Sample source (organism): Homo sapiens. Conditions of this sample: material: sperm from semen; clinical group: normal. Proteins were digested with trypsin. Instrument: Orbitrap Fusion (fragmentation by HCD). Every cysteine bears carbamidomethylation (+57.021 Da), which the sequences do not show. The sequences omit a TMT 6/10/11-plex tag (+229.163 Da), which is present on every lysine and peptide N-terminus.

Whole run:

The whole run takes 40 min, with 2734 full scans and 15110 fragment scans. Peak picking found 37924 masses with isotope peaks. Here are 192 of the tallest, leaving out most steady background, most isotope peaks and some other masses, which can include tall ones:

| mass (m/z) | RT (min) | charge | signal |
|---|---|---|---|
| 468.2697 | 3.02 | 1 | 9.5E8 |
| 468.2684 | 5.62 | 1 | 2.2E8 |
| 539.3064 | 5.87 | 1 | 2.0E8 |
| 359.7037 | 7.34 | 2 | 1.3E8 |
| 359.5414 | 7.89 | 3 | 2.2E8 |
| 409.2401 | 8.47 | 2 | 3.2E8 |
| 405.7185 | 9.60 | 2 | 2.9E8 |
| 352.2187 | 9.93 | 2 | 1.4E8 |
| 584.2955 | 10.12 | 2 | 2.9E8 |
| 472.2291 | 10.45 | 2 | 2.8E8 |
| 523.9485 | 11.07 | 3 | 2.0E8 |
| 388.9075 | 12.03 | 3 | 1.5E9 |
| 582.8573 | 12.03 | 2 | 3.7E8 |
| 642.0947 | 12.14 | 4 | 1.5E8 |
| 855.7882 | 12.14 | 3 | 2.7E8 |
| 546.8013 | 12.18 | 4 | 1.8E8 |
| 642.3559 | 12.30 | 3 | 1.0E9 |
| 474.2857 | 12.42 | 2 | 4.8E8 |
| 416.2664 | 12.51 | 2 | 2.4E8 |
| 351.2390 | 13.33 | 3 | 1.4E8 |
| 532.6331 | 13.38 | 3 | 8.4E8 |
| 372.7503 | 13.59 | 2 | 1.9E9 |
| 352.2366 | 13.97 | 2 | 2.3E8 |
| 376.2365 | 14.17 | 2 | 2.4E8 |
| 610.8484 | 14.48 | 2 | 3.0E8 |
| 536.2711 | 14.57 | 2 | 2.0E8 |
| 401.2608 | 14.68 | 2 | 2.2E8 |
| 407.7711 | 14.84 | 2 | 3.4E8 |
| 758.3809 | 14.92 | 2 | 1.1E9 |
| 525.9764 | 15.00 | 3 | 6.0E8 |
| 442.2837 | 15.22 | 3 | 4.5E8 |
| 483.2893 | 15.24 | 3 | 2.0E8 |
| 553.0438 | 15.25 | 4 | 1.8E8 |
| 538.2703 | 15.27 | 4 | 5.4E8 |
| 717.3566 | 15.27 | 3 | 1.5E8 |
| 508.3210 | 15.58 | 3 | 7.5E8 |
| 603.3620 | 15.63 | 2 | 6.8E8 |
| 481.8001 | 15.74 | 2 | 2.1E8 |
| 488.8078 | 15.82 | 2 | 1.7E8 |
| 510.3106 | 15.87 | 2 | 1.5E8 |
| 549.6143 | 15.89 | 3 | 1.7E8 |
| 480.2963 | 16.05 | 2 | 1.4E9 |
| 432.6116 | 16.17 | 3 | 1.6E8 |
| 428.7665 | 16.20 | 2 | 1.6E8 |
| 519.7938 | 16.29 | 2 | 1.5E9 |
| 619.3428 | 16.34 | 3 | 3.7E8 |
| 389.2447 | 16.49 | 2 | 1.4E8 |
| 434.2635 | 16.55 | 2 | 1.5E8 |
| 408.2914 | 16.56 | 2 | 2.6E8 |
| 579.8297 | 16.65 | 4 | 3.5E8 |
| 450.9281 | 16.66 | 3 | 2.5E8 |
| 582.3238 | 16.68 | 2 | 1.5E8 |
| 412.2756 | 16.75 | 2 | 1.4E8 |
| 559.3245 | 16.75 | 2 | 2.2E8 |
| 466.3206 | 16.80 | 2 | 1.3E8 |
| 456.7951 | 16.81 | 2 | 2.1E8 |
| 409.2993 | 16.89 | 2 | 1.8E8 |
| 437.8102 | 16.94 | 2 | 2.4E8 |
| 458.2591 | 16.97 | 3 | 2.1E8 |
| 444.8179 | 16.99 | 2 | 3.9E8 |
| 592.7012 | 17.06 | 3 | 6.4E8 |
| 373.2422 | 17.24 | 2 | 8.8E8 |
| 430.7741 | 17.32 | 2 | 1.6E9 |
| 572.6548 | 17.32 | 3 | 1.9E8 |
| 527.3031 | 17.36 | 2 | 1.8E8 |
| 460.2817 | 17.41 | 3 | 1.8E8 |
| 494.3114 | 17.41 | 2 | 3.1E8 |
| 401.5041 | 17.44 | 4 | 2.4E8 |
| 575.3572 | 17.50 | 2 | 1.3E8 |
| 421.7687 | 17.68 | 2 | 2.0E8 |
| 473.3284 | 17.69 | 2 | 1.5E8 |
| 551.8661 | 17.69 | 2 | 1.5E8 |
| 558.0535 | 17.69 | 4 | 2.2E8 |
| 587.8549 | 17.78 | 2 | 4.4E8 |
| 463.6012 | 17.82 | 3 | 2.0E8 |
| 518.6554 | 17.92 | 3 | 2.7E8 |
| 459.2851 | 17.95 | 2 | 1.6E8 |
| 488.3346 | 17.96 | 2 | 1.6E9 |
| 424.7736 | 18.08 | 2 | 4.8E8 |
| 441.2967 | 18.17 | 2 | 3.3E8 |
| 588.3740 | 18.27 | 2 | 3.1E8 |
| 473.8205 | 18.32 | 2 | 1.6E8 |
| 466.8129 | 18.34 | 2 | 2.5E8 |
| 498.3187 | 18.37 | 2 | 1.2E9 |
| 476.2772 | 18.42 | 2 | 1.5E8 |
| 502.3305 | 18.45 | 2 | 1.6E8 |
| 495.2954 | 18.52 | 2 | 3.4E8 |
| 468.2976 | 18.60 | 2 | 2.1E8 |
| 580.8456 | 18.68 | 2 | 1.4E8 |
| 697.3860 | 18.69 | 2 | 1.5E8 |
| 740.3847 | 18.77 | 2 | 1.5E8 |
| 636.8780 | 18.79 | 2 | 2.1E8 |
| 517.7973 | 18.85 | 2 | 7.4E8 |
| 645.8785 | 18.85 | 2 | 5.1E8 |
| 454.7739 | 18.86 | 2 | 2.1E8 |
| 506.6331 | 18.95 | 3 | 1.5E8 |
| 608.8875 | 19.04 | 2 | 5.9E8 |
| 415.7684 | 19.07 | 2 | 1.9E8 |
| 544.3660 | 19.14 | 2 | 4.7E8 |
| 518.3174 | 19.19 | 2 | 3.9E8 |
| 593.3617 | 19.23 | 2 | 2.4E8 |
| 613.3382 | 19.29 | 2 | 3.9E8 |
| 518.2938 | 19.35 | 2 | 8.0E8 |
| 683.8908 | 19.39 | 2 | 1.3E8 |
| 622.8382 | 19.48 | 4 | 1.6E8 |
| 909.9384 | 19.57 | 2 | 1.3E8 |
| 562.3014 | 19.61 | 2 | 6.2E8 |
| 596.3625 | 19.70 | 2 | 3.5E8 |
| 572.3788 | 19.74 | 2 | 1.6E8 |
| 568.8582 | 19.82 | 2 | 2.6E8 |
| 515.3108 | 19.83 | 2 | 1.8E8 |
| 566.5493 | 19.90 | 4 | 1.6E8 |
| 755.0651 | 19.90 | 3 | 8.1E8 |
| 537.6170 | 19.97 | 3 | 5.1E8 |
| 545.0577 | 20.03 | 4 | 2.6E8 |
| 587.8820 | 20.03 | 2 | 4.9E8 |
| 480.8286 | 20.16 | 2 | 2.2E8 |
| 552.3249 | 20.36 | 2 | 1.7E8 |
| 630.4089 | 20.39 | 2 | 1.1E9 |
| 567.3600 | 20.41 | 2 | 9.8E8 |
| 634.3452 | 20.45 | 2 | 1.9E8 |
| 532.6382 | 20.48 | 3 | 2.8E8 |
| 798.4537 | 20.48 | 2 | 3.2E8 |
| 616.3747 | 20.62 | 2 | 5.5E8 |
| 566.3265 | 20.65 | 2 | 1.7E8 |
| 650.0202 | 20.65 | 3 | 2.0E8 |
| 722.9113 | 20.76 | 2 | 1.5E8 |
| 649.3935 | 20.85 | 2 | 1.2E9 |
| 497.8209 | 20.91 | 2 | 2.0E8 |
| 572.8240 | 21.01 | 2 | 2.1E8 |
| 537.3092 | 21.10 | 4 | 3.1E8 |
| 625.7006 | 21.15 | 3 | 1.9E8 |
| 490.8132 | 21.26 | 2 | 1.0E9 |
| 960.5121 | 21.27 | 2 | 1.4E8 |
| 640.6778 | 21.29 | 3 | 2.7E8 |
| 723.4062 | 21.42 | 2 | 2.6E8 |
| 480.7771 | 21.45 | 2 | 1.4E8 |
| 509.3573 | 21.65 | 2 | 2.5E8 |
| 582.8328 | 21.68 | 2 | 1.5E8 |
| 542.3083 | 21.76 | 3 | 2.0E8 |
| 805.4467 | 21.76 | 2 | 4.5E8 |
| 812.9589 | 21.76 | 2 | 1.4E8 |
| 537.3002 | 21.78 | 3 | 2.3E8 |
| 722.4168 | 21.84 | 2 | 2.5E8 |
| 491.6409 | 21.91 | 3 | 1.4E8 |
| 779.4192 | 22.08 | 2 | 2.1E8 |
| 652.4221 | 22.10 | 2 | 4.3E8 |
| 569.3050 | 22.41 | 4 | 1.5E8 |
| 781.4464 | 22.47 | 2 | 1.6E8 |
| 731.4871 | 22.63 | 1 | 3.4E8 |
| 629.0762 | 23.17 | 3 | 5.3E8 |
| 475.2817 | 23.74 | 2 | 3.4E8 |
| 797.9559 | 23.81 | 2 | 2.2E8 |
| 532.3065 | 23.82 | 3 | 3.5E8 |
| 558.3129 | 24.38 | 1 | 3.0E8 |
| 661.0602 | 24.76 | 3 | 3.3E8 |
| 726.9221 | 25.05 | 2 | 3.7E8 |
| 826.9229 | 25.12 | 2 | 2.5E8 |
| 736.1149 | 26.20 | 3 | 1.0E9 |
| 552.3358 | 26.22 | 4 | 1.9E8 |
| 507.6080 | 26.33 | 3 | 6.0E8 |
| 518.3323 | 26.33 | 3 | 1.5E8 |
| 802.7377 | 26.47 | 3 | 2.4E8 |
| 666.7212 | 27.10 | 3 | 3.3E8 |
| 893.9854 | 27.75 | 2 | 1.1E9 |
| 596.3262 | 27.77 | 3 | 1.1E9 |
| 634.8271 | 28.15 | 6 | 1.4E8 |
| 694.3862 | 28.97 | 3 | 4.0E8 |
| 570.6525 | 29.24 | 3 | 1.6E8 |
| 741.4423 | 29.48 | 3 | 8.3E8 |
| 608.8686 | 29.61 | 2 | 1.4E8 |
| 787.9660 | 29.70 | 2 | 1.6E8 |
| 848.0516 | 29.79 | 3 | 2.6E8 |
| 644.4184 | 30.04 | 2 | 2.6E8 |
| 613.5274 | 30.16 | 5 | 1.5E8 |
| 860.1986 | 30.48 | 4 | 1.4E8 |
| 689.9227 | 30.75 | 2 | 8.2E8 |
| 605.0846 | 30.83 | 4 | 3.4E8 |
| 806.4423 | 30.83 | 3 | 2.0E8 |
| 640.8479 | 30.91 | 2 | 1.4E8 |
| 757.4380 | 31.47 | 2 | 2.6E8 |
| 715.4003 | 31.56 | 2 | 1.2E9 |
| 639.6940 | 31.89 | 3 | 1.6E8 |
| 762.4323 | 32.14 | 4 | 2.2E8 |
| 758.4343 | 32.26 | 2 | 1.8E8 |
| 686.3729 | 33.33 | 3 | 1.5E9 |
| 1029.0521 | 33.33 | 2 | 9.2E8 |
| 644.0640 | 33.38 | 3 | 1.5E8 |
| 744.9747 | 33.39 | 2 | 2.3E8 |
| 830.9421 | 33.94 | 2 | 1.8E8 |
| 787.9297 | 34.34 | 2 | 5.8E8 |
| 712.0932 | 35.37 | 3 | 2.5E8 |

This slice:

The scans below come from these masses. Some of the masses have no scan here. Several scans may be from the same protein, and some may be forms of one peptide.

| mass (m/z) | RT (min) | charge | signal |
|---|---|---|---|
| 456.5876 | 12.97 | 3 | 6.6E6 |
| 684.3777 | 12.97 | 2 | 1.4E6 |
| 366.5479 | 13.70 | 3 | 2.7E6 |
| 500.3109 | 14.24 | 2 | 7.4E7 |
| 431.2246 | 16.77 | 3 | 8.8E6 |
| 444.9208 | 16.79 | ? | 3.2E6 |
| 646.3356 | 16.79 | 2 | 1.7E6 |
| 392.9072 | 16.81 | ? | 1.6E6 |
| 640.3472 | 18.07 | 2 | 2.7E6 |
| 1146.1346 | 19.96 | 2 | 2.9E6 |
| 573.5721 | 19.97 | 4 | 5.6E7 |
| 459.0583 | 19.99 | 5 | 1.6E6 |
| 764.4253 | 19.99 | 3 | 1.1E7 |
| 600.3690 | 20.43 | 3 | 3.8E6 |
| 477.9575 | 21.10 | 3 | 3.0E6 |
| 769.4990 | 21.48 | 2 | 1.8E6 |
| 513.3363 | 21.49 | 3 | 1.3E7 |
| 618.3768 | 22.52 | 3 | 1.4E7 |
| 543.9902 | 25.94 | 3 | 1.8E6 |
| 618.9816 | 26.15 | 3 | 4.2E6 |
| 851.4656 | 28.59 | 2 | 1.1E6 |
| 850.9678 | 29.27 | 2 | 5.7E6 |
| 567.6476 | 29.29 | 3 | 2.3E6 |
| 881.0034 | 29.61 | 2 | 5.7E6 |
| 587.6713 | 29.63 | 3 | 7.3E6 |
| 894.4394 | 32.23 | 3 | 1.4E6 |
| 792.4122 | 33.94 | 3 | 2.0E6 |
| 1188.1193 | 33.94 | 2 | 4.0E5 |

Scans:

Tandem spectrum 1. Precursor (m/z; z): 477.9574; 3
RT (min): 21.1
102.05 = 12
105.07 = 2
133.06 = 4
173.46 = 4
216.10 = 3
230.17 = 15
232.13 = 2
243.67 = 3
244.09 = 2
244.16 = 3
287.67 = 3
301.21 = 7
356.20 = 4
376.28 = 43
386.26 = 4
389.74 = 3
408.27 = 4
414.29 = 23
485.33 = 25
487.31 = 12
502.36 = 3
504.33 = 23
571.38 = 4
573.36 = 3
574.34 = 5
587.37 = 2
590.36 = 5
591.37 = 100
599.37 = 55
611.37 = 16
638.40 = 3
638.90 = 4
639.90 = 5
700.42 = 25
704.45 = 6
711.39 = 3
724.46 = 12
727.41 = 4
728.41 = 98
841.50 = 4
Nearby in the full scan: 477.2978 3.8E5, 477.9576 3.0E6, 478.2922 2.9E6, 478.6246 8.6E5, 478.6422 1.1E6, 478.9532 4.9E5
Interpretation: ALANEISQK
Estimated confidence: 99%
Protein: Dynein axonemal heavy chain 7 (DNAH7, Q8WXX0)
Fragment assignments: 376.28 y1+, 504.33 y2+, 591.37 y3+, 704.45 y4+, 301.21 b1+, 414.29 b2+, 485.33 b3+, 599.37 b4+, 728.41 b5+, 841.50 b6+, 487.31 y2-NH3+, 244.16 y2-NH3++, 573.36 y3-H2O+, 574.34 y3-NH3+, 287.67 y3-NH3++, 711.39 b5-NH3+, 571.38 a4+, 700.42 a5+, 216.10 int. SQ, 244.09 int. NE, 102.05 imm(E), 230.17 whole tag

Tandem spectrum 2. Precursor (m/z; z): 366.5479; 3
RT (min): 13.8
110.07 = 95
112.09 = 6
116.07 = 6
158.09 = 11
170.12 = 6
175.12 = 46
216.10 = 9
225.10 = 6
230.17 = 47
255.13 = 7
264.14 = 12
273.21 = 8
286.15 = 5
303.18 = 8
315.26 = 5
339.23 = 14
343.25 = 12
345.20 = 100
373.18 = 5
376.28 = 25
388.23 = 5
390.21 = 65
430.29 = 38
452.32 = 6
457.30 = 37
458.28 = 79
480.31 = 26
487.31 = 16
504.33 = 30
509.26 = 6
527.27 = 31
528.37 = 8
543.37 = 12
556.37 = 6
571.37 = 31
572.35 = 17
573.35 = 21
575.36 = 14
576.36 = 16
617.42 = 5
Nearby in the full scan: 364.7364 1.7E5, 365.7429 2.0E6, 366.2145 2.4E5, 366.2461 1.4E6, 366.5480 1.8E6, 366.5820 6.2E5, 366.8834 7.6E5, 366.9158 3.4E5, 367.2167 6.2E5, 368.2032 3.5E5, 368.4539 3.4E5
Interpretation: DLLHSQR
Estimated confidence: 99%
Protein: PAS domain-containing serine/threonine-protein kinase (PASK, Q96RG2)
Fragment assignments: 175.12 y1+, 303.18 y2+, 390.21 y3+, 527.27 y4+, 264.14 y4++, 345.20 b1+, 458.28 b2+, 571.37 b3+, 158.09 y1-NH3+, 286.15 y2-NH3+, 373.18 y3-NH3+, 509.26 y4-H2O+, 255.13 y4-H2O++, 430.29 a2+, 543.37 a3+, 216.10 int. SQ, 225.10 int. HS, 110.07 imm(H), 112.09 imm(R-NH3), 230.17 whole tag

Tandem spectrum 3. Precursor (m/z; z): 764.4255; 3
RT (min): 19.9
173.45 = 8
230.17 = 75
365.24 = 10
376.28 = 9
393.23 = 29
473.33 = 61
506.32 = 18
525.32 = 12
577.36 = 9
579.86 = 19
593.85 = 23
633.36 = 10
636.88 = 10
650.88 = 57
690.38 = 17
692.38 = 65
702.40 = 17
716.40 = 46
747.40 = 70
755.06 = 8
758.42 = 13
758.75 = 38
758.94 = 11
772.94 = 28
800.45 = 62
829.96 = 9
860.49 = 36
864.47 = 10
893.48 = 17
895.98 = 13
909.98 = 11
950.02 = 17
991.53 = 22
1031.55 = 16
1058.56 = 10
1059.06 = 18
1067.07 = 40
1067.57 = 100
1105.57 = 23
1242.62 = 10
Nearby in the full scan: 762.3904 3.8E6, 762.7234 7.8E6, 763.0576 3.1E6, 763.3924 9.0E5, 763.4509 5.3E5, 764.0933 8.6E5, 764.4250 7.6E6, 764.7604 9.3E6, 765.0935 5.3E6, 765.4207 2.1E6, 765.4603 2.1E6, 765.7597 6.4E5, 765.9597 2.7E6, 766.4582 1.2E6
Interpretation: YIADKHNMLGGCPK
Estimated confidence: 99%
Protein: Glutathione S-transferase class-mu 26 kDa isozyme (P08515, Schistosoma japonicum)
Fragment assignments: 376.28 y1+, 473.33 y2+, 633.36 y3+, 690.38 y4+, 747.40 y5+, 860.49 y6+, 991.53 y7+, 1105.57 y8+, 1242.62 y9+, 800.45 y10++, 893.48 y12++, 950.02 y13++, 393.23 b1+, 506.32 b2+, 577.36 b3+, 692.38 b4+, 525.32 b5++, 593.85 b6++, 650.88 b7++, 716.40 b8++, 772.94 b9++, 829.96 b11++, 909.98 b12++, 365.24 a1+, 758.42 prec-H2O+++, 758.75 prec-NH3+++, 230.17 whole tag

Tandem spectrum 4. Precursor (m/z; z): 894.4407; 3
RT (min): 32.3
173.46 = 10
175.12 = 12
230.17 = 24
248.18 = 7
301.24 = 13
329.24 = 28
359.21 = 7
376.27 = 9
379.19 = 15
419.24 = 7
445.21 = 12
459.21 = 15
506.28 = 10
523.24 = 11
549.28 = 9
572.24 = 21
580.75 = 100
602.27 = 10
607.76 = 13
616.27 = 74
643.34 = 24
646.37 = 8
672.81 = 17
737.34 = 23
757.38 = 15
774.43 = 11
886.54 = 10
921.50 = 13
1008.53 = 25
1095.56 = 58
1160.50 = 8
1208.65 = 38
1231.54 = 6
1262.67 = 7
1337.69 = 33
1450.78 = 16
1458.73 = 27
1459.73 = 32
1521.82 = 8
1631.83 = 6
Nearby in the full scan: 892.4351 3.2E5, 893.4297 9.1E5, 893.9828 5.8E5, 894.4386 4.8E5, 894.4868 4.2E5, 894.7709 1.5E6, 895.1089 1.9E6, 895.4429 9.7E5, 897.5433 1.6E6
Interpretation: EFHNCQDALELSSFQNIIMR
Estimated confidence: 99%
Protein: Dynein axonemal heavy chain 7 (DNAH7, Q8WXX0)
Fragment assignments: 175.12 y1+, 419.24 y3+, 646.37 y5+, 774.43 y6+, 921.50 y7+, 1008.53 y8+, 1095.56 y9+, 1208.65 y10+, 1337.69 y11+, 1450.78 y12+, 1521.82 y13+, 359.21 b1+, 506.28 b2+, 643.34 b3+, 757.38 b4+, 379.19 b4++, 459.21 b5++, 523.24 b6++, 1160.50 b7+, 580.75 b7++, 1231.54 b8+, 616.27 b8++, 672.81 b9++, 737.34 b10++, 572.24 b7-NH3++, 607.76 b8-NH3++, 230.17 whole tag

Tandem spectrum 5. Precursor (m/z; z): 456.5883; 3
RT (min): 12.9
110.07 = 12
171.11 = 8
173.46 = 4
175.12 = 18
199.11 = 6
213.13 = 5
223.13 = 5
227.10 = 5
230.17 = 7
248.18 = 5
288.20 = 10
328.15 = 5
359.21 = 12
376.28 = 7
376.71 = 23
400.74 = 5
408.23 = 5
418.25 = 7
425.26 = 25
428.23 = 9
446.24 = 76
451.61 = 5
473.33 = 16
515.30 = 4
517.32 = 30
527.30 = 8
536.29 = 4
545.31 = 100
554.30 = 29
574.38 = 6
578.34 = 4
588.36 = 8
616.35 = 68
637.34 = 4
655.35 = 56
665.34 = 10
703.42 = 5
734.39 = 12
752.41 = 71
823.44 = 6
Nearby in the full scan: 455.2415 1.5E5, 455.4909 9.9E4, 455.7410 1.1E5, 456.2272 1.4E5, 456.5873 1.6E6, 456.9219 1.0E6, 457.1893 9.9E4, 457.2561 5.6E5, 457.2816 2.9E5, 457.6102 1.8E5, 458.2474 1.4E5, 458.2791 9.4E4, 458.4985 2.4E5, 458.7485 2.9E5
Interpretation: ESVAPTEHLR
Estimated confidence: 99%
Protein: Dynein axonemal heavy chain 7 (DNAH7, Q8WXX0)
Fragment assignments: 175.12 y1+, 288.20 y2+, 425.26 y3+, 213.13 y3++, 554.30 y4+, 655.35 y5+, 752.41 y6+, 376.71 y6++, 823.44 y7+, 359.21 b1+, 446.24 b2+, 545.31 b3+, 616.35 b4+, 408.23 y3-NH3+, 536.29 y4-H2O+, 637.34 y5-H2O+, 734.39 y6-H2O+, 428.23 b2-H2O+, 527.30 b3-H2O+, 418.25 a2+, 517.32 a3+, 588.36 a4+, 171.11 int. VA, 199.11 int. PT, 328.15 int. PTE, 110.07 imm(H), 230.17 whole tag

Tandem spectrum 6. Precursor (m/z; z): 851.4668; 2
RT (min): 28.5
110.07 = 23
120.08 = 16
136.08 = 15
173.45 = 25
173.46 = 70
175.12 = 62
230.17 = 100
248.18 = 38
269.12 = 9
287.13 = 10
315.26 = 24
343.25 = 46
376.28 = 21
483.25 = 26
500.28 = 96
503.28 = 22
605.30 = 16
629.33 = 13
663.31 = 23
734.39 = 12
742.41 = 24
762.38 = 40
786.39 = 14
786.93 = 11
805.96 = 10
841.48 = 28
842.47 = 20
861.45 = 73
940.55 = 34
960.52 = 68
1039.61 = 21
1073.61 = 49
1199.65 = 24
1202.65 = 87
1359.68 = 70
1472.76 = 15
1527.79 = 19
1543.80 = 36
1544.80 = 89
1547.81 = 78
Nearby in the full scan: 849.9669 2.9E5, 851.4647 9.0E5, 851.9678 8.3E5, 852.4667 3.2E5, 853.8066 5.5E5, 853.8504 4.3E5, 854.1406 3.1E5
Interpretation: LCCVVVLEPVER
Estimated confidence: 99%
Protein: PAS domain-containing serine/threonine-protein kinase (PASK, Q96RG2)
Fragment assignments: 175.12 y1+, 500.28 y4+, 629.33 y5+, 742.41 y6+, 841.48 y7+, 940.55 y8+, 1039.61 y9+, 1199.65 y10+, 1359.68 y11+, 343.25 b1+, 503.28 b2+, 663.31 b3+, 762.38 b4+, 861.45 b5+, 960.52 b6+, 1073.61 b7+, 1202.65 b8+, 287.13 y2-NH3+, 483.25 y4-NH3+, 315.26 a1+, 734.39 a4+, 230.17 whole tag

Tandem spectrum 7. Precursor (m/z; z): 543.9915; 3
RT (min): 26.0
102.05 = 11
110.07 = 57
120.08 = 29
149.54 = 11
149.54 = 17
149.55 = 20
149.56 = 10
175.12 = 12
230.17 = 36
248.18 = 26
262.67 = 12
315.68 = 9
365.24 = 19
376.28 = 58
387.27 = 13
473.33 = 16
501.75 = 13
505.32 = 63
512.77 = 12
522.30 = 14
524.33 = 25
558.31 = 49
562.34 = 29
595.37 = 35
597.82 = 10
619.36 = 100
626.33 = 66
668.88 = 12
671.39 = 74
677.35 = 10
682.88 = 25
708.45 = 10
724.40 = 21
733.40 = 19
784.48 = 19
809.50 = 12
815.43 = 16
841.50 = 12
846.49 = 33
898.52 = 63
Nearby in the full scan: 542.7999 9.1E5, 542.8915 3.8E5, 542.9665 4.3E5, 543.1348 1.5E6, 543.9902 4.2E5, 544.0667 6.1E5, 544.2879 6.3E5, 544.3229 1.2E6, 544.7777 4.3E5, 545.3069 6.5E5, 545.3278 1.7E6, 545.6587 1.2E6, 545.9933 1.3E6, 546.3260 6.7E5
Interpretation: AEQLIGGLGGEK
Estimated confidence: 99%
Protein: Dynein axonemal heavy chain 7 (DNAH7, Q8WXX0)
Fragment assignments: 376.28 y1+, 505.32 y2+, 562.34 y3+, 619.36 y4+, 846.49 y7+, 558.31 b3+, 671.39 b4+, 784.48 b5+, 841.50 b6+, 898.52 b7+, 102.05 imm(E), 230.17 whole tag

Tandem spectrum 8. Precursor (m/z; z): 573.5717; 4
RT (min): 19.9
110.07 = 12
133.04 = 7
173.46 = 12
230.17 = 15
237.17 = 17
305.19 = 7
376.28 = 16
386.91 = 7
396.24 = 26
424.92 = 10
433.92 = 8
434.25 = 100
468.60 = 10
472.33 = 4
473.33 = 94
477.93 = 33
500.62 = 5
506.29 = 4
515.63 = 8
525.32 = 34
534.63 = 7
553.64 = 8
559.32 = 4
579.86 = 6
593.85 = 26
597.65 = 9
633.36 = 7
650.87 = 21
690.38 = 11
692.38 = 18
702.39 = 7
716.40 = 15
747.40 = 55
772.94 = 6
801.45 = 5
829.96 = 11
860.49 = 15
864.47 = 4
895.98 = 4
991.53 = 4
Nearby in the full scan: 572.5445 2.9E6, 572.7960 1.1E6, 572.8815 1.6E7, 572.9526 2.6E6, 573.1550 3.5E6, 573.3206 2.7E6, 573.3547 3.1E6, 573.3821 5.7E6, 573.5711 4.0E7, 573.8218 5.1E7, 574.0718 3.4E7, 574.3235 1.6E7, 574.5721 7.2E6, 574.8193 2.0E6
The same neutral mass as scan 3, at another charge and at about the same time. The peaks in common include that scan's b11++, y1+, y2+, y3+, y4+, y5+, y6+ and y7+.
Interpretation: YIADKHNMLGGCPK
Estimated confidence: 99%
Protein: Glutathione S-transferase class-mu 26 kDa isozyme (P08515, Schistosoma japonicum)
Fragment assignments: 376.28 y1+, 473.33 y2+, 237.17 y2++, 633.36 y3+, 690.38 y4+, 747.40 y5+, 860.49 y6+, 991.53 y7+, 692.38 b4+, 525.32 b5++, 593.85 b6++, 396.24 b6+++, 650.87 b7++, 434.25 b7+++, 716.40 b8++, 477.93 b8+++, 772.94 b9++, 515.63 b9+++, 801.45 b10++, 534.63 b10+++, 829.96 b11++, 553.64 b11+++, 110.07 imm(H), 133.04 imm(C(cam)), 230.17 whole tag

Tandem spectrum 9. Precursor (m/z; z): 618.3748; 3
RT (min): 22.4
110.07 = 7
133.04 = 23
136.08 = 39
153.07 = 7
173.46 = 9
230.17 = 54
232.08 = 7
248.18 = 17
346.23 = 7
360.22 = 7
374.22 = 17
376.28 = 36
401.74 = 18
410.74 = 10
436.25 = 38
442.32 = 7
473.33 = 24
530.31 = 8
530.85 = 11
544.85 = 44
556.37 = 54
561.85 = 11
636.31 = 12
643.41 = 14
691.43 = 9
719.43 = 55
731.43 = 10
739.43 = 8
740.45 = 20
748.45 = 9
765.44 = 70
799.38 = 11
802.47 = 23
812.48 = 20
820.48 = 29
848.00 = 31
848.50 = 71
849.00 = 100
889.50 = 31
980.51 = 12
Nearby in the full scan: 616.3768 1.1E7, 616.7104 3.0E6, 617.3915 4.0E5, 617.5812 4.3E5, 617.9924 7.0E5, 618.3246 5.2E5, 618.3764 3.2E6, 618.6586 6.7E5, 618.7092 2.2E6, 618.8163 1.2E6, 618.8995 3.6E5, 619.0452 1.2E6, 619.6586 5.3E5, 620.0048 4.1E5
Interpretation: GSPFIKPYEK
Estimated confidence: 90%
Protein: Dynein axonemal heavy chain 7 (DNAH7, Q8WXX0)
Fragment assignments: 376.28 y1+, 765.44 y4+, 561.85 y5++, 740.45 y8++, 374.22 b2+, 731.43 b5+, 544.85 b6++, 739.43 b9++, 346.23 a2+, 136.08 imm(Y), 230.17 whole tag

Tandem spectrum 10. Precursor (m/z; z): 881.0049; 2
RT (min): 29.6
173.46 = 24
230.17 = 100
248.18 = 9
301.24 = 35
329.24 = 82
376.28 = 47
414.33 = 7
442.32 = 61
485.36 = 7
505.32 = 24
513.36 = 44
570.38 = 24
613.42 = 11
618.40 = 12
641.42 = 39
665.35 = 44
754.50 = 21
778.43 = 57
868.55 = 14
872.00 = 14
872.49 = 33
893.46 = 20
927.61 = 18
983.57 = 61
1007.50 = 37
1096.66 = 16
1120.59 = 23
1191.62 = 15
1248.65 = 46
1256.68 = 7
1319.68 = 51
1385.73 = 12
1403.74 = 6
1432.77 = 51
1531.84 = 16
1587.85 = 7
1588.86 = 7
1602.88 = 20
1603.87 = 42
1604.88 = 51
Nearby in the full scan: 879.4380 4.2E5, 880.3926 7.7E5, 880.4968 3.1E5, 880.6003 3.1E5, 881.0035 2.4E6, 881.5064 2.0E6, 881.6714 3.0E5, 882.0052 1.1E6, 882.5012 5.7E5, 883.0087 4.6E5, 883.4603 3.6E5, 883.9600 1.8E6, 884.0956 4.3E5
Interpretation: VLAGALNDICEK
Estimated confidence: 99%
Protein: Dynein axonemal heavy chain 7 (DNAH7, Q8WXX0)
Fragment assignments: 376.28 y1+, 505.32 y2+, 665.35 y3+, 778.43 y4+, 893.46 y5+, 1007.50 y6+, 1120.59 y7+, 1191.62 y8+, 1248.65 y9+, 1319.68 y10+, 1432.77 y11+, 329.24 b1+, 442.32 b2+, 513.36 b3+, 570.38 b4+, 641.42 b5+, 754.50 b6+, 868.55 b7+, 983.57 b8+, 1096.66 b9+, 1256.68 b10+, 1385.73 b11+, 301.24 a1+, 414.33 a2+, 485.36 a3+, 613.42 a5+, 872.00 prec-H2O++, 872.49 prec-NH3++, 230.17 whole tag

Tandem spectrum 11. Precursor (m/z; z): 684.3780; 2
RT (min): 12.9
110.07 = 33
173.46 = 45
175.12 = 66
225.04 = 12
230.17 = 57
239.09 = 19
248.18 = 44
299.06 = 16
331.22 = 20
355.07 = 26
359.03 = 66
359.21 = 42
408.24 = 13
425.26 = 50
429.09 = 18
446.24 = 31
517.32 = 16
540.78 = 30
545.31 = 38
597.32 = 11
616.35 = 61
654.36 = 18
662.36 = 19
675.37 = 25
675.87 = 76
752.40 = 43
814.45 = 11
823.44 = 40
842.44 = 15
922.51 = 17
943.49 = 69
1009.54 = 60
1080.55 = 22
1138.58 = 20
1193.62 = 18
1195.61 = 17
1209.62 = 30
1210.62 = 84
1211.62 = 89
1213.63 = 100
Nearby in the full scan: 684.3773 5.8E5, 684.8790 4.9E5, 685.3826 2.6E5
Same neutral mass as scan 5, in a different charge state and at about the same time. Recurring here: that scan's b1+, b2+, b3+, b4+, y1+, y3+, y6+ and y7+.
Interpretation: ESVAPTEHLR
Estimated confidence: 99%
Protein: Dynein axonemal heavy chain 7 (DNAH7, Q8WXX0)
Fragment assignments: 175.12 y1+, 425.26 y3+, 752.40 y6+, 823.44 y7+, 922.51 y8+, 1009.54 y9+, 359.21 b1+, 446.24 b2+, 545.31 b3+, 616.35 b4+, 814.45 b6+, 943.49 b7+, 1080.55 b8+, 540.78 b8++, 597.32 b9++, 408.24 y3-NH3+, 331.22 a1+, 517.32 a3+, 675.37 prec-H2O++, 675.87 prec-NH3++, 110.07 imm(H), 230.17 whole tag

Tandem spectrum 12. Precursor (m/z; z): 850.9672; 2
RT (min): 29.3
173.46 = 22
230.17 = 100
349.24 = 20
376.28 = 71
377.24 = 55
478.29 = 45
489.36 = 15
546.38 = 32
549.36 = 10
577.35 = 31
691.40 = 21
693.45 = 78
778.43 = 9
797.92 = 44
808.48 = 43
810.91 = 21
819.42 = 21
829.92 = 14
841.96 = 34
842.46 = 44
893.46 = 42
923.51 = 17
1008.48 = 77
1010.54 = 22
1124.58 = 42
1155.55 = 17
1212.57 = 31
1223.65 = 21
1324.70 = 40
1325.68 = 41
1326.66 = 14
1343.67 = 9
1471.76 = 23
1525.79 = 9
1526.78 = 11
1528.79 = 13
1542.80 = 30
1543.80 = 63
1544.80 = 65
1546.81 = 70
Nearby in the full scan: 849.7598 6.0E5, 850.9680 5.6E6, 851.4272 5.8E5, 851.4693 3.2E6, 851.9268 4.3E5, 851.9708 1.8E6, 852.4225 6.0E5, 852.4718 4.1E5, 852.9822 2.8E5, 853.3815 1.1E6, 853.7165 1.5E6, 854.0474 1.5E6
Interpretation: FTVNSDDFGIK
Estimated confidence: 99%
Protein: WD repeat-containing protein 64 (WDR64, B1ANS9)
Fragment assignments: 376.28 y1+, 489.36 y2+, 546.38 y3+, 693.45 y4+, 808.48 y5+, 923.51 y6+, 1010.54 y7+, 1124.58 y8+, 1223.65 y9+, 1324.70 y10+, 377.24 b1+, 478.29 b2+, 577.35 b3+, 691.40 b4+, 778.43 b5+, 893.46 b6+, 1008.48 b7+, 1155.55 b8+, 1212.57 b9+, 349.24 a1+, 549.36 a3+, 841.96 prec-H2O++, 842.46 prec-NH3++, 230.17 whole tag

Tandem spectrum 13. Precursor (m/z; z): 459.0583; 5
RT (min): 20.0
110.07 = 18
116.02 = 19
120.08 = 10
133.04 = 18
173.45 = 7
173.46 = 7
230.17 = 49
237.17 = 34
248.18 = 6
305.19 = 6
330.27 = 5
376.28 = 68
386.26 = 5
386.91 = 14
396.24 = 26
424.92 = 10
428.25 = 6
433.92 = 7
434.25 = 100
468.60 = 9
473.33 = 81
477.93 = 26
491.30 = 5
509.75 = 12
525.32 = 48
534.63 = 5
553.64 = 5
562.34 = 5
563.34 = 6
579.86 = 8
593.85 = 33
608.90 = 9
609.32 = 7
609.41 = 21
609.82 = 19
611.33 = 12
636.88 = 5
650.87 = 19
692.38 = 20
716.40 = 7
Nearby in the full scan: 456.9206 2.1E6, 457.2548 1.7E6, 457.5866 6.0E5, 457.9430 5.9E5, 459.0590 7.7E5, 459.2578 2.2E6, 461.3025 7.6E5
Same neutral mass as scan 3, in a different charge state and at about the same time. Shared peaks include that scan's b4+, b5++, b6++, b7++, b8++, y1+ and y2+.
Interpretation: YIADKHNMLGGCPK
Estimated confidence: 99%
Protein: Glutathione S-transferase class-mu 26 kDa isozyme (P08515, Schistosoma japonicum)
Fragment assignments: 376.28 y1+, 473.33 y2+, 237.17 y2++, 692.38 b4+, 525.32 b5++, 593.85 b6++, 396.24 b6+++, 650.87 b7++, 434.25 b7+++, 716.40 b8++, 477.93 b8+++, 534.63 b10+++, 553.64 b11+++, 110.07 imm(H), 133.04 imm(C(cam)), 230.17 whole tag

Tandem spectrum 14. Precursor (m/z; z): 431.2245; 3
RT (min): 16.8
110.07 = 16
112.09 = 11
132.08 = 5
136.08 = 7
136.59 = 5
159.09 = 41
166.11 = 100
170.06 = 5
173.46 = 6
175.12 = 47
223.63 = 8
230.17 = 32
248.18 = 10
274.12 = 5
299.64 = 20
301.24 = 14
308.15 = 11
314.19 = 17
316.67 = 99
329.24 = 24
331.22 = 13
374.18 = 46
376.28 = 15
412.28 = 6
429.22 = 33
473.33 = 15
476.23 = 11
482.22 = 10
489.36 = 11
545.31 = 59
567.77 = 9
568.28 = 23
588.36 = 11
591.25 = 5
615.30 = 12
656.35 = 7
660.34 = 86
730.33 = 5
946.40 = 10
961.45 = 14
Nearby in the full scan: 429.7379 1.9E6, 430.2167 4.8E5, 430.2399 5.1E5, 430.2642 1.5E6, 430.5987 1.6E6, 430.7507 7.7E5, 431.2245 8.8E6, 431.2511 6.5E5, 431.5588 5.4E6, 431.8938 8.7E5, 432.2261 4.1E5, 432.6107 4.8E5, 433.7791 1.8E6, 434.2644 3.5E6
Interpretation: VTDDWDRR
Estimated confidence: 99%
Protein: Dynein axonemal heavy chain 7 (DNAH7, Q8WXX0) (or a close relative)
Fragment assignments: 175.12 y1+, 331.22 y2+, 166.11 y2++, 223.63 y3++, 316.67 y4++, 374.18 y5++, 482.22 y7++, 329.24 b1+, 545.31 b3+, 660.34 b4+, 961.45 b6+, 314.19 y2-NH3+, 429.22 y3-NH3+, 615.30 y4-NH3+, 308.15 y4-NH3++, 730.33 y5-NH3+, 946.40 y7-NH3+, 412.28 b2-H2O+, 301.24 a1+, 112.09 imm(R-NH3), 159.09 imm(W), 230.17 whole tag

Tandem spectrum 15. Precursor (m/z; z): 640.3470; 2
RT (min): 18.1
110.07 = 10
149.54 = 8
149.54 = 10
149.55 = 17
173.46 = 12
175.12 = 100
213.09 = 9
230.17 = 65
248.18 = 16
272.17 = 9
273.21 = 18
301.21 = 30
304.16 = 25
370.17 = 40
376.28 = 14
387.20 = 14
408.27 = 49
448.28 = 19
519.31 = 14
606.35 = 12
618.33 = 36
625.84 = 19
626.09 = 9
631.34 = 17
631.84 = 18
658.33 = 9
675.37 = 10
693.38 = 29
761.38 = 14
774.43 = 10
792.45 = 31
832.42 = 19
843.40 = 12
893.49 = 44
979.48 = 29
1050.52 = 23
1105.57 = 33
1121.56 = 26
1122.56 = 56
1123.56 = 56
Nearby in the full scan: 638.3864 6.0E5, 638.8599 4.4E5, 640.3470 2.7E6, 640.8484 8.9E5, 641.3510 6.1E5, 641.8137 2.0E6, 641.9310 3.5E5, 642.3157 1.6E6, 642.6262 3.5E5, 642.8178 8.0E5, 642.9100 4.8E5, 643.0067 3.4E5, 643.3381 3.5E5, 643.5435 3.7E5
Interpretation: AFASSVTPDR
Estimated confidence: 99%
Protein: Dynein axonemal heavy chain 7 (DNAH7, Q8WXX0)
Fragment assignments: 175.12 y1+, 387.20 y3+, 761.38 y7+, 832.42 y8+, 979.48 y9+, 301.21 b1+, 448.28 b2+, 519.31 b3+, 606.35 b4+, 693.38 b5+, 792.45 b6+, 893.49 b7+, 1105.57 b9+, 370.17 y3-NH3+, 675.37 b5-H2O+, 774.43 b6-H2O+, 273.21 a1+, 631.34 prec-H2O++, 213.09 int. PD, 230.17 whole tag, 631.84 prec-H2O++ M+1

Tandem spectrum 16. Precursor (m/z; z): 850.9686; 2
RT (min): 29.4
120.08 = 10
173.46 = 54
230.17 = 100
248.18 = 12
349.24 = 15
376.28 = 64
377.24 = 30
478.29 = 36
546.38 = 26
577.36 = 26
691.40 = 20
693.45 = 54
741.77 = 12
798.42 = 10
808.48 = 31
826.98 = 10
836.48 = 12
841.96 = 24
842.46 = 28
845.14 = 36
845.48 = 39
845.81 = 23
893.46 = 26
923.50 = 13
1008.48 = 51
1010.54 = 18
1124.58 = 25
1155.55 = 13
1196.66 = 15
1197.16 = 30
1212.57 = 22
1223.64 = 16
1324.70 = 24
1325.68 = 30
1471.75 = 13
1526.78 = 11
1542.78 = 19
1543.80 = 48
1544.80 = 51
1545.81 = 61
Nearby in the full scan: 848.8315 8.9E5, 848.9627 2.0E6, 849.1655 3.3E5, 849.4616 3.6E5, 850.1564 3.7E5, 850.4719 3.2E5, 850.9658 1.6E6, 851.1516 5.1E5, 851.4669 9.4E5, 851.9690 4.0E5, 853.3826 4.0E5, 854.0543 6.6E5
Same precursor as scan 12 and at about the same time. Shared peaks include that scan's y3+, y4+, y5+, y6+, y7+, y8+, y9+ and y10+.
Interpretation: FTVNSDDFGIK
Estimated confidence: 99%
Protein: WD repeat-containing protein 64 (WDR64, B1ANS9)
Fragment assignments: 376.28 y1+, 546.38 y3+, 693.45 y4+, 808.48 y5+, 923.50 y6+, 1010.54 y7+, 1124.58 y8+, 1223.64 y9+, 1324.70 y10+, 377.24 b1+, 478.29 b2+, 577.36 b3+, 691.40 b4+, 893.46 b6+, 1008.48 b7+, 1155.55 b8+, 1212.57 b9+, 349.24 a1+, 841.96 prec-H2O++, 842.46 prec-NH3++, 120.08 imm(F), 230.17 whole tag

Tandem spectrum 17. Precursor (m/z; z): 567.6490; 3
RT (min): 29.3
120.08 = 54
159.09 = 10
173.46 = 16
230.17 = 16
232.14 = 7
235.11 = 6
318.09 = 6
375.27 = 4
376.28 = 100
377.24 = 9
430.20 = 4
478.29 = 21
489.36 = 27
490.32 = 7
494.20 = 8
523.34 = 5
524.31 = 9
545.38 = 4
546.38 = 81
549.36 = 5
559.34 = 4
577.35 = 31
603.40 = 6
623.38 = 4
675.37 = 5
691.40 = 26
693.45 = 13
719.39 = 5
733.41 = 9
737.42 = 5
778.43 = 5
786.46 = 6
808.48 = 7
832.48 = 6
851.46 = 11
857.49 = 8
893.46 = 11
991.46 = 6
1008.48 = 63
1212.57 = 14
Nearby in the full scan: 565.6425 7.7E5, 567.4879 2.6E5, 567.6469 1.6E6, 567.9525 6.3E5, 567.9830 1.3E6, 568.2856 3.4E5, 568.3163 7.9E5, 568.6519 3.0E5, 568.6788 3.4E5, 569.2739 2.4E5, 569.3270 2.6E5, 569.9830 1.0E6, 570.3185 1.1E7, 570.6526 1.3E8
The same neutral mass as scan 16, in a different charge state and at about the same time. Recurring here: scan 16's b4+, b6+, b7+, b9+, y1+, y3+, y4+ and y5+.
Interpretation: FTVNSDDFGIK
Estimated confidence: 99%
Protein: WD repeat-containing protein 64 (WDR64, B1ANS9)
Fragment assignments: 376.28 y1+, 489.36 y2+, 546.38 y3+, 693.45 y4+, 808.48 y5+, 377.24 b1+, 478.29 b2+, 577.35 b3+, 691.40 b4+, 778.43 b5+, 893.46 b6+, 1008.48 b7+, 1212.57 b9+, 559.34 b3-H2O+, 991.46 b7-NH3+, 549.36 a3+, 318.09 int. SDD, 120.08 imm(F), 230.17 whole tag

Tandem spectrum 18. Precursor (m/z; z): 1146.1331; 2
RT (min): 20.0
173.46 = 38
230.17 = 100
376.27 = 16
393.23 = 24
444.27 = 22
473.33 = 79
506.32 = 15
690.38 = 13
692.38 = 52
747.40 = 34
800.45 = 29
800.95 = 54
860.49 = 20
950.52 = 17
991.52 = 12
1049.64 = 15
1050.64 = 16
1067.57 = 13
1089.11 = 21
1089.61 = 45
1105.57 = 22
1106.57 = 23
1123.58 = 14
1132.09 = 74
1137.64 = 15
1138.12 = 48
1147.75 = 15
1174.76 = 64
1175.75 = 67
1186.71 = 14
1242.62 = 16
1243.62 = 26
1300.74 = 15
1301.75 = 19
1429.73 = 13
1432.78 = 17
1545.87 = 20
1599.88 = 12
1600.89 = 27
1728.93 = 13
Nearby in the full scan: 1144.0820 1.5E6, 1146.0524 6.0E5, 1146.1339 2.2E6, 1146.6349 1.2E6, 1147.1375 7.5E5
Same neutral mass as scan 3, in a different charge state and at about the same time. Recurring here: that scan's y2+, y4+, y5+, y6+, y7+, y8+, y9+ and y10++.
Interpretation: YIADKHNMLGGCPK
Estimated confidence: 99%
Protein: Glutathione S-transferase class-mu 26 kDa isozyme (P08515, Schistosoma japonicum)
Fragment assignments: 376.27 y1+, 473.33 y2+, 690.38 y4+, 747.40 y5+, 860.49 y6+, 991.52 y7+, 1105.57 y8+, 1242.62 y9+, 1599.88 y10+, 800.45 y10++, 393.23 b1+, 506.32 b2+, 692.38 b4+, 1049.64 b5+, 1186.71 b6+, 1300.74 b7+, 230.17 whole tag, 800.95 y10++ M+1, 1050.64 b5+ M+1, 1106.57 y8+ M+1, 1301.75 b7+ M+1

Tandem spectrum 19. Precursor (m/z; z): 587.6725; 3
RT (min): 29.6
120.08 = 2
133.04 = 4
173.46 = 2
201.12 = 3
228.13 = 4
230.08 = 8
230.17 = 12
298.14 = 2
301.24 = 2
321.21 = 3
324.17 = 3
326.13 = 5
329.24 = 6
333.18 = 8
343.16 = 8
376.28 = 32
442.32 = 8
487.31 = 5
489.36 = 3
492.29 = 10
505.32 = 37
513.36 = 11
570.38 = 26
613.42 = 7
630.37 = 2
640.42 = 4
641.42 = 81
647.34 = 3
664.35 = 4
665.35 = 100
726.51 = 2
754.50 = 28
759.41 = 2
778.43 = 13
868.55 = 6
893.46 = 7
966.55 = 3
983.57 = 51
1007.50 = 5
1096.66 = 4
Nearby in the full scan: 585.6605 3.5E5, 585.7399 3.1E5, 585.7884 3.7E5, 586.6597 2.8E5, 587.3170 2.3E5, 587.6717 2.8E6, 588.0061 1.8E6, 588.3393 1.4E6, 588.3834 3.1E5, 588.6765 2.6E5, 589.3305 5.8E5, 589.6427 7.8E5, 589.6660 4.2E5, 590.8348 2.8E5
The same neutral mass as scan 10, at another charge and at about the same time. Shared peaks include that scan's b8+, b9+, y1+, y2+, y3+, y4+, y5+ and y6+.
Interpretation: VLAGALNDICEK
Estimated confidence: 99%
Protein: Dynein axonemal heavy chain 7 (DNAH7, Q8WXX0)
Fragment assignments: 376.28 y1+, 505.32 y2+, 665.35 y3+, 333.18 y3++, 778.43 y4+, 893.46 y5+, 1007.50 y6+, 329.24 b1+, 442.32 b2+, 513.36 b3+, 570.38 b4+, 641.42 b5+, 754.50 b6+, 868.55 b7+, 983.57 b8+, 1096.66 b9+, 487.31 y2-H2O+, 647.34 y3-H2O+, 324.17 y3-H2O++, 966.55 b8-NH3+, 301.24 a1+, 613.42 a5+, 726.51 a6+, 228.13 int. LN, 230.08 int. ND, 343.16 int. LND, 133.04 imm(C(cam)), 230.17 whole tag

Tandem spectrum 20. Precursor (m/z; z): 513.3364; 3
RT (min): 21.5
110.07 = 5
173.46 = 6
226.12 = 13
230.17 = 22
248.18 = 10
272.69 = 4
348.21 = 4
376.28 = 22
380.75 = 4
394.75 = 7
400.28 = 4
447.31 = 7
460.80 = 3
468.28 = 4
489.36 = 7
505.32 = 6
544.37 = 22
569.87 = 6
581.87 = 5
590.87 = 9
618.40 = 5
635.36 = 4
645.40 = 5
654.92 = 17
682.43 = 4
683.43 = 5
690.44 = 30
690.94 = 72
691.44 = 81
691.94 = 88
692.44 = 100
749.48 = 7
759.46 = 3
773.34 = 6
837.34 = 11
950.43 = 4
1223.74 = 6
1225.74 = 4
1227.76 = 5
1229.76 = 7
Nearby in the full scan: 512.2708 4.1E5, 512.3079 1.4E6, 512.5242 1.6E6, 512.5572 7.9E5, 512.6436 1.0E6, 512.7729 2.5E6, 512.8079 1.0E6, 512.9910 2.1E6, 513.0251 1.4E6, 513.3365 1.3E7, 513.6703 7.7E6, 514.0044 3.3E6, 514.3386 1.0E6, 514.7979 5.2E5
Interpretation: GLYKLEK
Estimated confidence: 90%
Protein: Dynein axonemal heavy chain 7 (DNAH7, Q8WXX0)
Fragment assignments: 376.28 y1+, 505.32 y2+, 618.40 y3+, 569.87 y5++, 400.28 b2+, 460.80 b4++, 581.87 b6++, 230.17 whole tag
Likely interfering peptide: M[+15.9949]ADCGGLPQISQPAK (4+), giving 447.31 y2+, 544.37 y3+, 759.46 y5+, 837.34 b6+, 950.43 b7+

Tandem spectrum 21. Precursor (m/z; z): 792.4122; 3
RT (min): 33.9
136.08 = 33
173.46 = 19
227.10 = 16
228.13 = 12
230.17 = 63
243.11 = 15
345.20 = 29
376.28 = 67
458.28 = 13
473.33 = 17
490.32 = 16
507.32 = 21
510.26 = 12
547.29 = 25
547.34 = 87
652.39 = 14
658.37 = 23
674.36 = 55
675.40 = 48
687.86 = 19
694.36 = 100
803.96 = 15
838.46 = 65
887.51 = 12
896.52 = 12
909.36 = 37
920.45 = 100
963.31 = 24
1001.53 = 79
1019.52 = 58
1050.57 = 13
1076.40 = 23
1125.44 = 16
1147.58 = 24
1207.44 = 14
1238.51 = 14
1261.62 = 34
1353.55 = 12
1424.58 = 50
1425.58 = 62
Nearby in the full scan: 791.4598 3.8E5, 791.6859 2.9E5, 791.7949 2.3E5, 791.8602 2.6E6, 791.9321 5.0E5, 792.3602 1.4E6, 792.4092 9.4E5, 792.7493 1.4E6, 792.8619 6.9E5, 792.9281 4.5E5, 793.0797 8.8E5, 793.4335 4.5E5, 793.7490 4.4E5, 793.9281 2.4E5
Interpretation: MWFPEVQNIYYQGNK
Estimated confidence: 99%
Protein: Dynein axonemal heavy chain 7 (DNAH7, Q8WXX0)
Fragment assignments: 376.28 y1+, 490.32 y2+, 547.34 y3+, 675.40 y4+, 838.46 y5+, 1001.53 y6+, 547.29 b2+, 694.36 b3+, 920.45 b5+, 1019.52 b6+, 1147.58 b7+, 1261.62 b8+, 658.37 y4-NH3+, 227.10 int. PE, 228.13 int. VQ, 243.11 int. QN, 136.08 imm(Y), 230.17 whole tag

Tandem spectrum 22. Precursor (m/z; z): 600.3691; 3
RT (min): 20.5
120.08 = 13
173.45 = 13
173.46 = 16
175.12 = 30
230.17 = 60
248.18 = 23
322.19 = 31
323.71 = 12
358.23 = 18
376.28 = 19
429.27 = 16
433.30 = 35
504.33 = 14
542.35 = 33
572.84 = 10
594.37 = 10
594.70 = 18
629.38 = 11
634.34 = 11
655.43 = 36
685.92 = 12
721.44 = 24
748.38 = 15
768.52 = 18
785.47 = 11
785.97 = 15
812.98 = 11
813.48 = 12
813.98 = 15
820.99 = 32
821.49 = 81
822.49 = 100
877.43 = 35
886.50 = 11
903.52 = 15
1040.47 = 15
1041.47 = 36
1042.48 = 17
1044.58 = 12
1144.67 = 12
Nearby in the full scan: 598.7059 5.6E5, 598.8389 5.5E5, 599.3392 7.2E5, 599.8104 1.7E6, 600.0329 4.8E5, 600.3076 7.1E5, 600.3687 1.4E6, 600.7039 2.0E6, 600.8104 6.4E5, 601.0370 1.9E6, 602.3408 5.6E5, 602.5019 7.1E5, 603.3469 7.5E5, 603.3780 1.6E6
Interpretation: QALILQGAENKR
Estimated confidence: 99%
Protein: Dynein axonemal heavy chain 7 (DNAH7, Q8WXX0)
Fragment assignments: 175.12 y1+, 323.71 y3++, 903.52 y6+, 1144.67 y8+, 572.84 y8++, 685.92 y10++, 721.44 y11++, 358.23 b1+, 429.27 b2+, 542.35 b3+, 655.43 b4+, 768.52 b5+, 886.50 y6-NH3+, 594.37 prec-H2O+++, 594.70 prec-NH3+++, 230.17 whole tag

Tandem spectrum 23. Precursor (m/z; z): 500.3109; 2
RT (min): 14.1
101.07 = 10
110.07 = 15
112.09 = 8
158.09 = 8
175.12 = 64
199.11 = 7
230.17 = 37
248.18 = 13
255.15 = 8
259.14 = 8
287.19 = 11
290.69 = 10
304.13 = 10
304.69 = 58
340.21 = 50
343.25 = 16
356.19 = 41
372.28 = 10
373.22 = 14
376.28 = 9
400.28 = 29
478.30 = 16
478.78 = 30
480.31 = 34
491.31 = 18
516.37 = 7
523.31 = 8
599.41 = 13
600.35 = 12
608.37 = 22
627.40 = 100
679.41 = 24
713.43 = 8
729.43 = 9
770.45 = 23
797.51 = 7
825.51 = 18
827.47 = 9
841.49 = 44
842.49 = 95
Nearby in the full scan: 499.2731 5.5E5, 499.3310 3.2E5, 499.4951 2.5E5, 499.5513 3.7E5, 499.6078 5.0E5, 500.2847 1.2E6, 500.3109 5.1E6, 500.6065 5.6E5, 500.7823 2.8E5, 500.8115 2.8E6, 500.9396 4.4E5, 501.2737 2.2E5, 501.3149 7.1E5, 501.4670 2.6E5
Interpretation: GLVQPTR
Estimated confidence: 90%
Protein: Glutathione S-transferase class-mu 26 kDa isozyme (P08515, Schistosoma japonicum)
Fragment assignments: 175.12 y1+, 373.22 y3+, 600.35 y5+, 713.43 y6+, 287.19 b1+, 400.28 b2+, 627.40 b4+, 158.09 y1-NH3+, 259.14 y2-NH3+, 356.19 y3-NH3+, 372.28 a2+, 599.41 a4+, 491.31 prec-H2O++, 101.07 imm(Q), 112.09 imm(R-NH3), 230.17 whole tag

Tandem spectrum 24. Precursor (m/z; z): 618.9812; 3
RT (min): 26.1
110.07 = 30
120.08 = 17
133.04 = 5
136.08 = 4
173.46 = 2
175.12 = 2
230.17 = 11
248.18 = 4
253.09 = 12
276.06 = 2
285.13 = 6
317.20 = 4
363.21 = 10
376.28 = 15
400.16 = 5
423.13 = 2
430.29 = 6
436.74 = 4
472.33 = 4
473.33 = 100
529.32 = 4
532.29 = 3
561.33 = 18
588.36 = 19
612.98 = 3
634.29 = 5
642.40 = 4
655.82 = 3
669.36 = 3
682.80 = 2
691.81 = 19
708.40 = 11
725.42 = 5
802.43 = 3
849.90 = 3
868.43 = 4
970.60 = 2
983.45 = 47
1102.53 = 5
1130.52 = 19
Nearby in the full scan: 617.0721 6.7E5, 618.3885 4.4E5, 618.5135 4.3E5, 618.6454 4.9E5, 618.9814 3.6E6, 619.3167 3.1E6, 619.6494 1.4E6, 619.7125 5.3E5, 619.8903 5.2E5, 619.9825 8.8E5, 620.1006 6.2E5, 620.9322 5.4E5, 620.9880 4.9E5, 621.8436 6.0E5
Interpretation: SLMFCDFHDPK
Estimated confidence: 99%
Protein: Dynein axonemal heavy chain 7 (DNAH7, Q8WXX0)
Fragment assignments: 376.28 y1+, 473.33 y2+, 588.36 y3+, 725.42 y4+, 363.21 y4++, 436.74 y5++, 317.20 b1+, 430.29 b2+, 561.33 b3+, 708.40 b4+, 868.43 b5+, 983.45 b6+, 1130.52 b7+, 634.29 b8++, 691.81 b9++, 682.80 b9-H2O++, 1102.53 a7+, 612.98 prec-H2O+++, 253.09 int. HD, 276.06 int. CD, 285.13 int. FH, 400.16 int. DFH, 423.13 int. FCD, 110.07 imm(H), 120.08 imm(F), 133.04 imm(C(cam)), 230.17 whole tag

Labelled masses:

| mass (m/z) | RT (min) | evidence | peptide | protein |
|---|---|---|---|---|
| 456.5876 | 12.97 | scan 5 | ESVAPTEHLR | DNAH7 |
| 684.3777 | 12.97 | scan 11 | ESVAPTEHLR | DNAH7 |
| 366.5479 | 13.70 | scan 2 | DLLHSQR | PASK |
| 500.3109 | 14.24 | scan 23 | GLVQPTR | Glutathione S-transferase class-mu 26 kDa isozyme (P08515) |
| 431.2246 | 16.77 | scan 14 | VTDDWDRR | DNAH7 (or a close relative) |
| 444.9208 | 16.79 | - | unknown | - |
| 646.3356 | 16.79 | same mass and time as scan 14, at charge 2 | VTDDWDRR | DNAH7 (or a close relative) |
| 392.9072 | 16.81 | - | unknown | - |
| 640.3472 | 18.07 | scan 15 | AFASSVTPDR | DNAH7 |
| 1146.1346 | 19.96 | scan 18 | YIADKHNMLGGCPK | Glutathione S-transferase class-mu 26 kDa isozyme (P08515) |
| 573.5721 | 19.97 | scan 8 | YIADKHNMLGGCPK | Glutathione S-transferase class-mu 26 kDa isozyme (P08515) |
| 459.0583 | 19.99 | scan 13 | YIADKHNMLGGCPK | Glutathione S-transferase class-mu 26 kDa isozyme (P08515) |
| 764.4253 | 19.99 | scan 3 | YIADKHNMLGGCPK | Glutathione S-transferase class-mu 26 kDa isozyme (P08515) |
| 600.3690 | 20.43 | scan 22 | QALILQGAENKR | DNAH7 |
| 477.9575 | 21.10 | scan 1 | ALANEISQK | DNAH7 |
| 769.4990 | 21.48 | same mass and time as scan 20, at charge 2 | GLYKLEK | DNAH7 |
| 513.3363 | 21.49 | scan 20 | GLYKLEK | DNAH7 |
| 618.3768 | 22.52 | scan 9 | GSPFIKPYEK | DNAH7 |
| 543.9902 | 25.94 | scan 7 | AEQLIGGLGGEK | DNAH7 |
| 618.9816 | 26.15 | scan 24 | SLMFCDFHDPK | DNAH7 |
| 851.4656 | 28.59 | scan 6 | LCCVVVLEPVER | PASK |
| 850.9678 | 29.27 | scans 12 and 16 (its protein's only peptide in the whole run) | FTVNSDDFGIK | WDR64 (rests on one peptide) |
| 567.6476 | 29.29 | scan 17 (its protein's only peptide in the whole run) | FTVNSDDFGIK | WDR64 (rests on one peptide) |
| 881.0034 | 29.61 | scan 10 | VLAGALNDICEK | DNAH7 |
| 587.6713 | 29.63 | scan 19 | VLAGALNDICEK | DNAH7 |
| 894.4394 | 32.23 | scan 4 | EFHNCQDALELSSFQNIIMR | DNAH7 |
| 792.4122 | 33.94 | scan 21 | MWFPEVQNIYYQGNK | DNAH7 |
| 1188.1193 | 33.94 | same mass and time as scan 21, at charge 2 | MWFPEVQNIYYQGNK | DNAH7 |

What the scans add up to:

- Scans 1, 4, 5, 7, 9, 10, 11, 14, 15, 19, 20, 21, 22 and 24: 12 peptides of Dynein axonemal heavy chain 7 (DNAH7, Q8WXX0). These scans cover residues 299-318, 330-344, 483-492, 806-812, 952-961, 1621-1632, 1677-1686, 2267-2277, 2876-2887, 3131-3142, 3177-3185 and 3646-3653 of its 4024 residues. 1 of the peptides could also come from a close relative.
- Scans 2 and 6: 2 peptides of PAS domain-containing serine/threonine-protein kinase (PASK, Q96RG2). These scans cover residues 226-237 and 931-937 of its 1323 residues.
- Scans 3, 8, 13, 18 and 23: 2 peptides of Glutathione S-transferase class-mu 26 kDa isozyme (P08515, Schistosoma japonicum). These scans cover residues 12-18 and 74-87 of its 218 residues.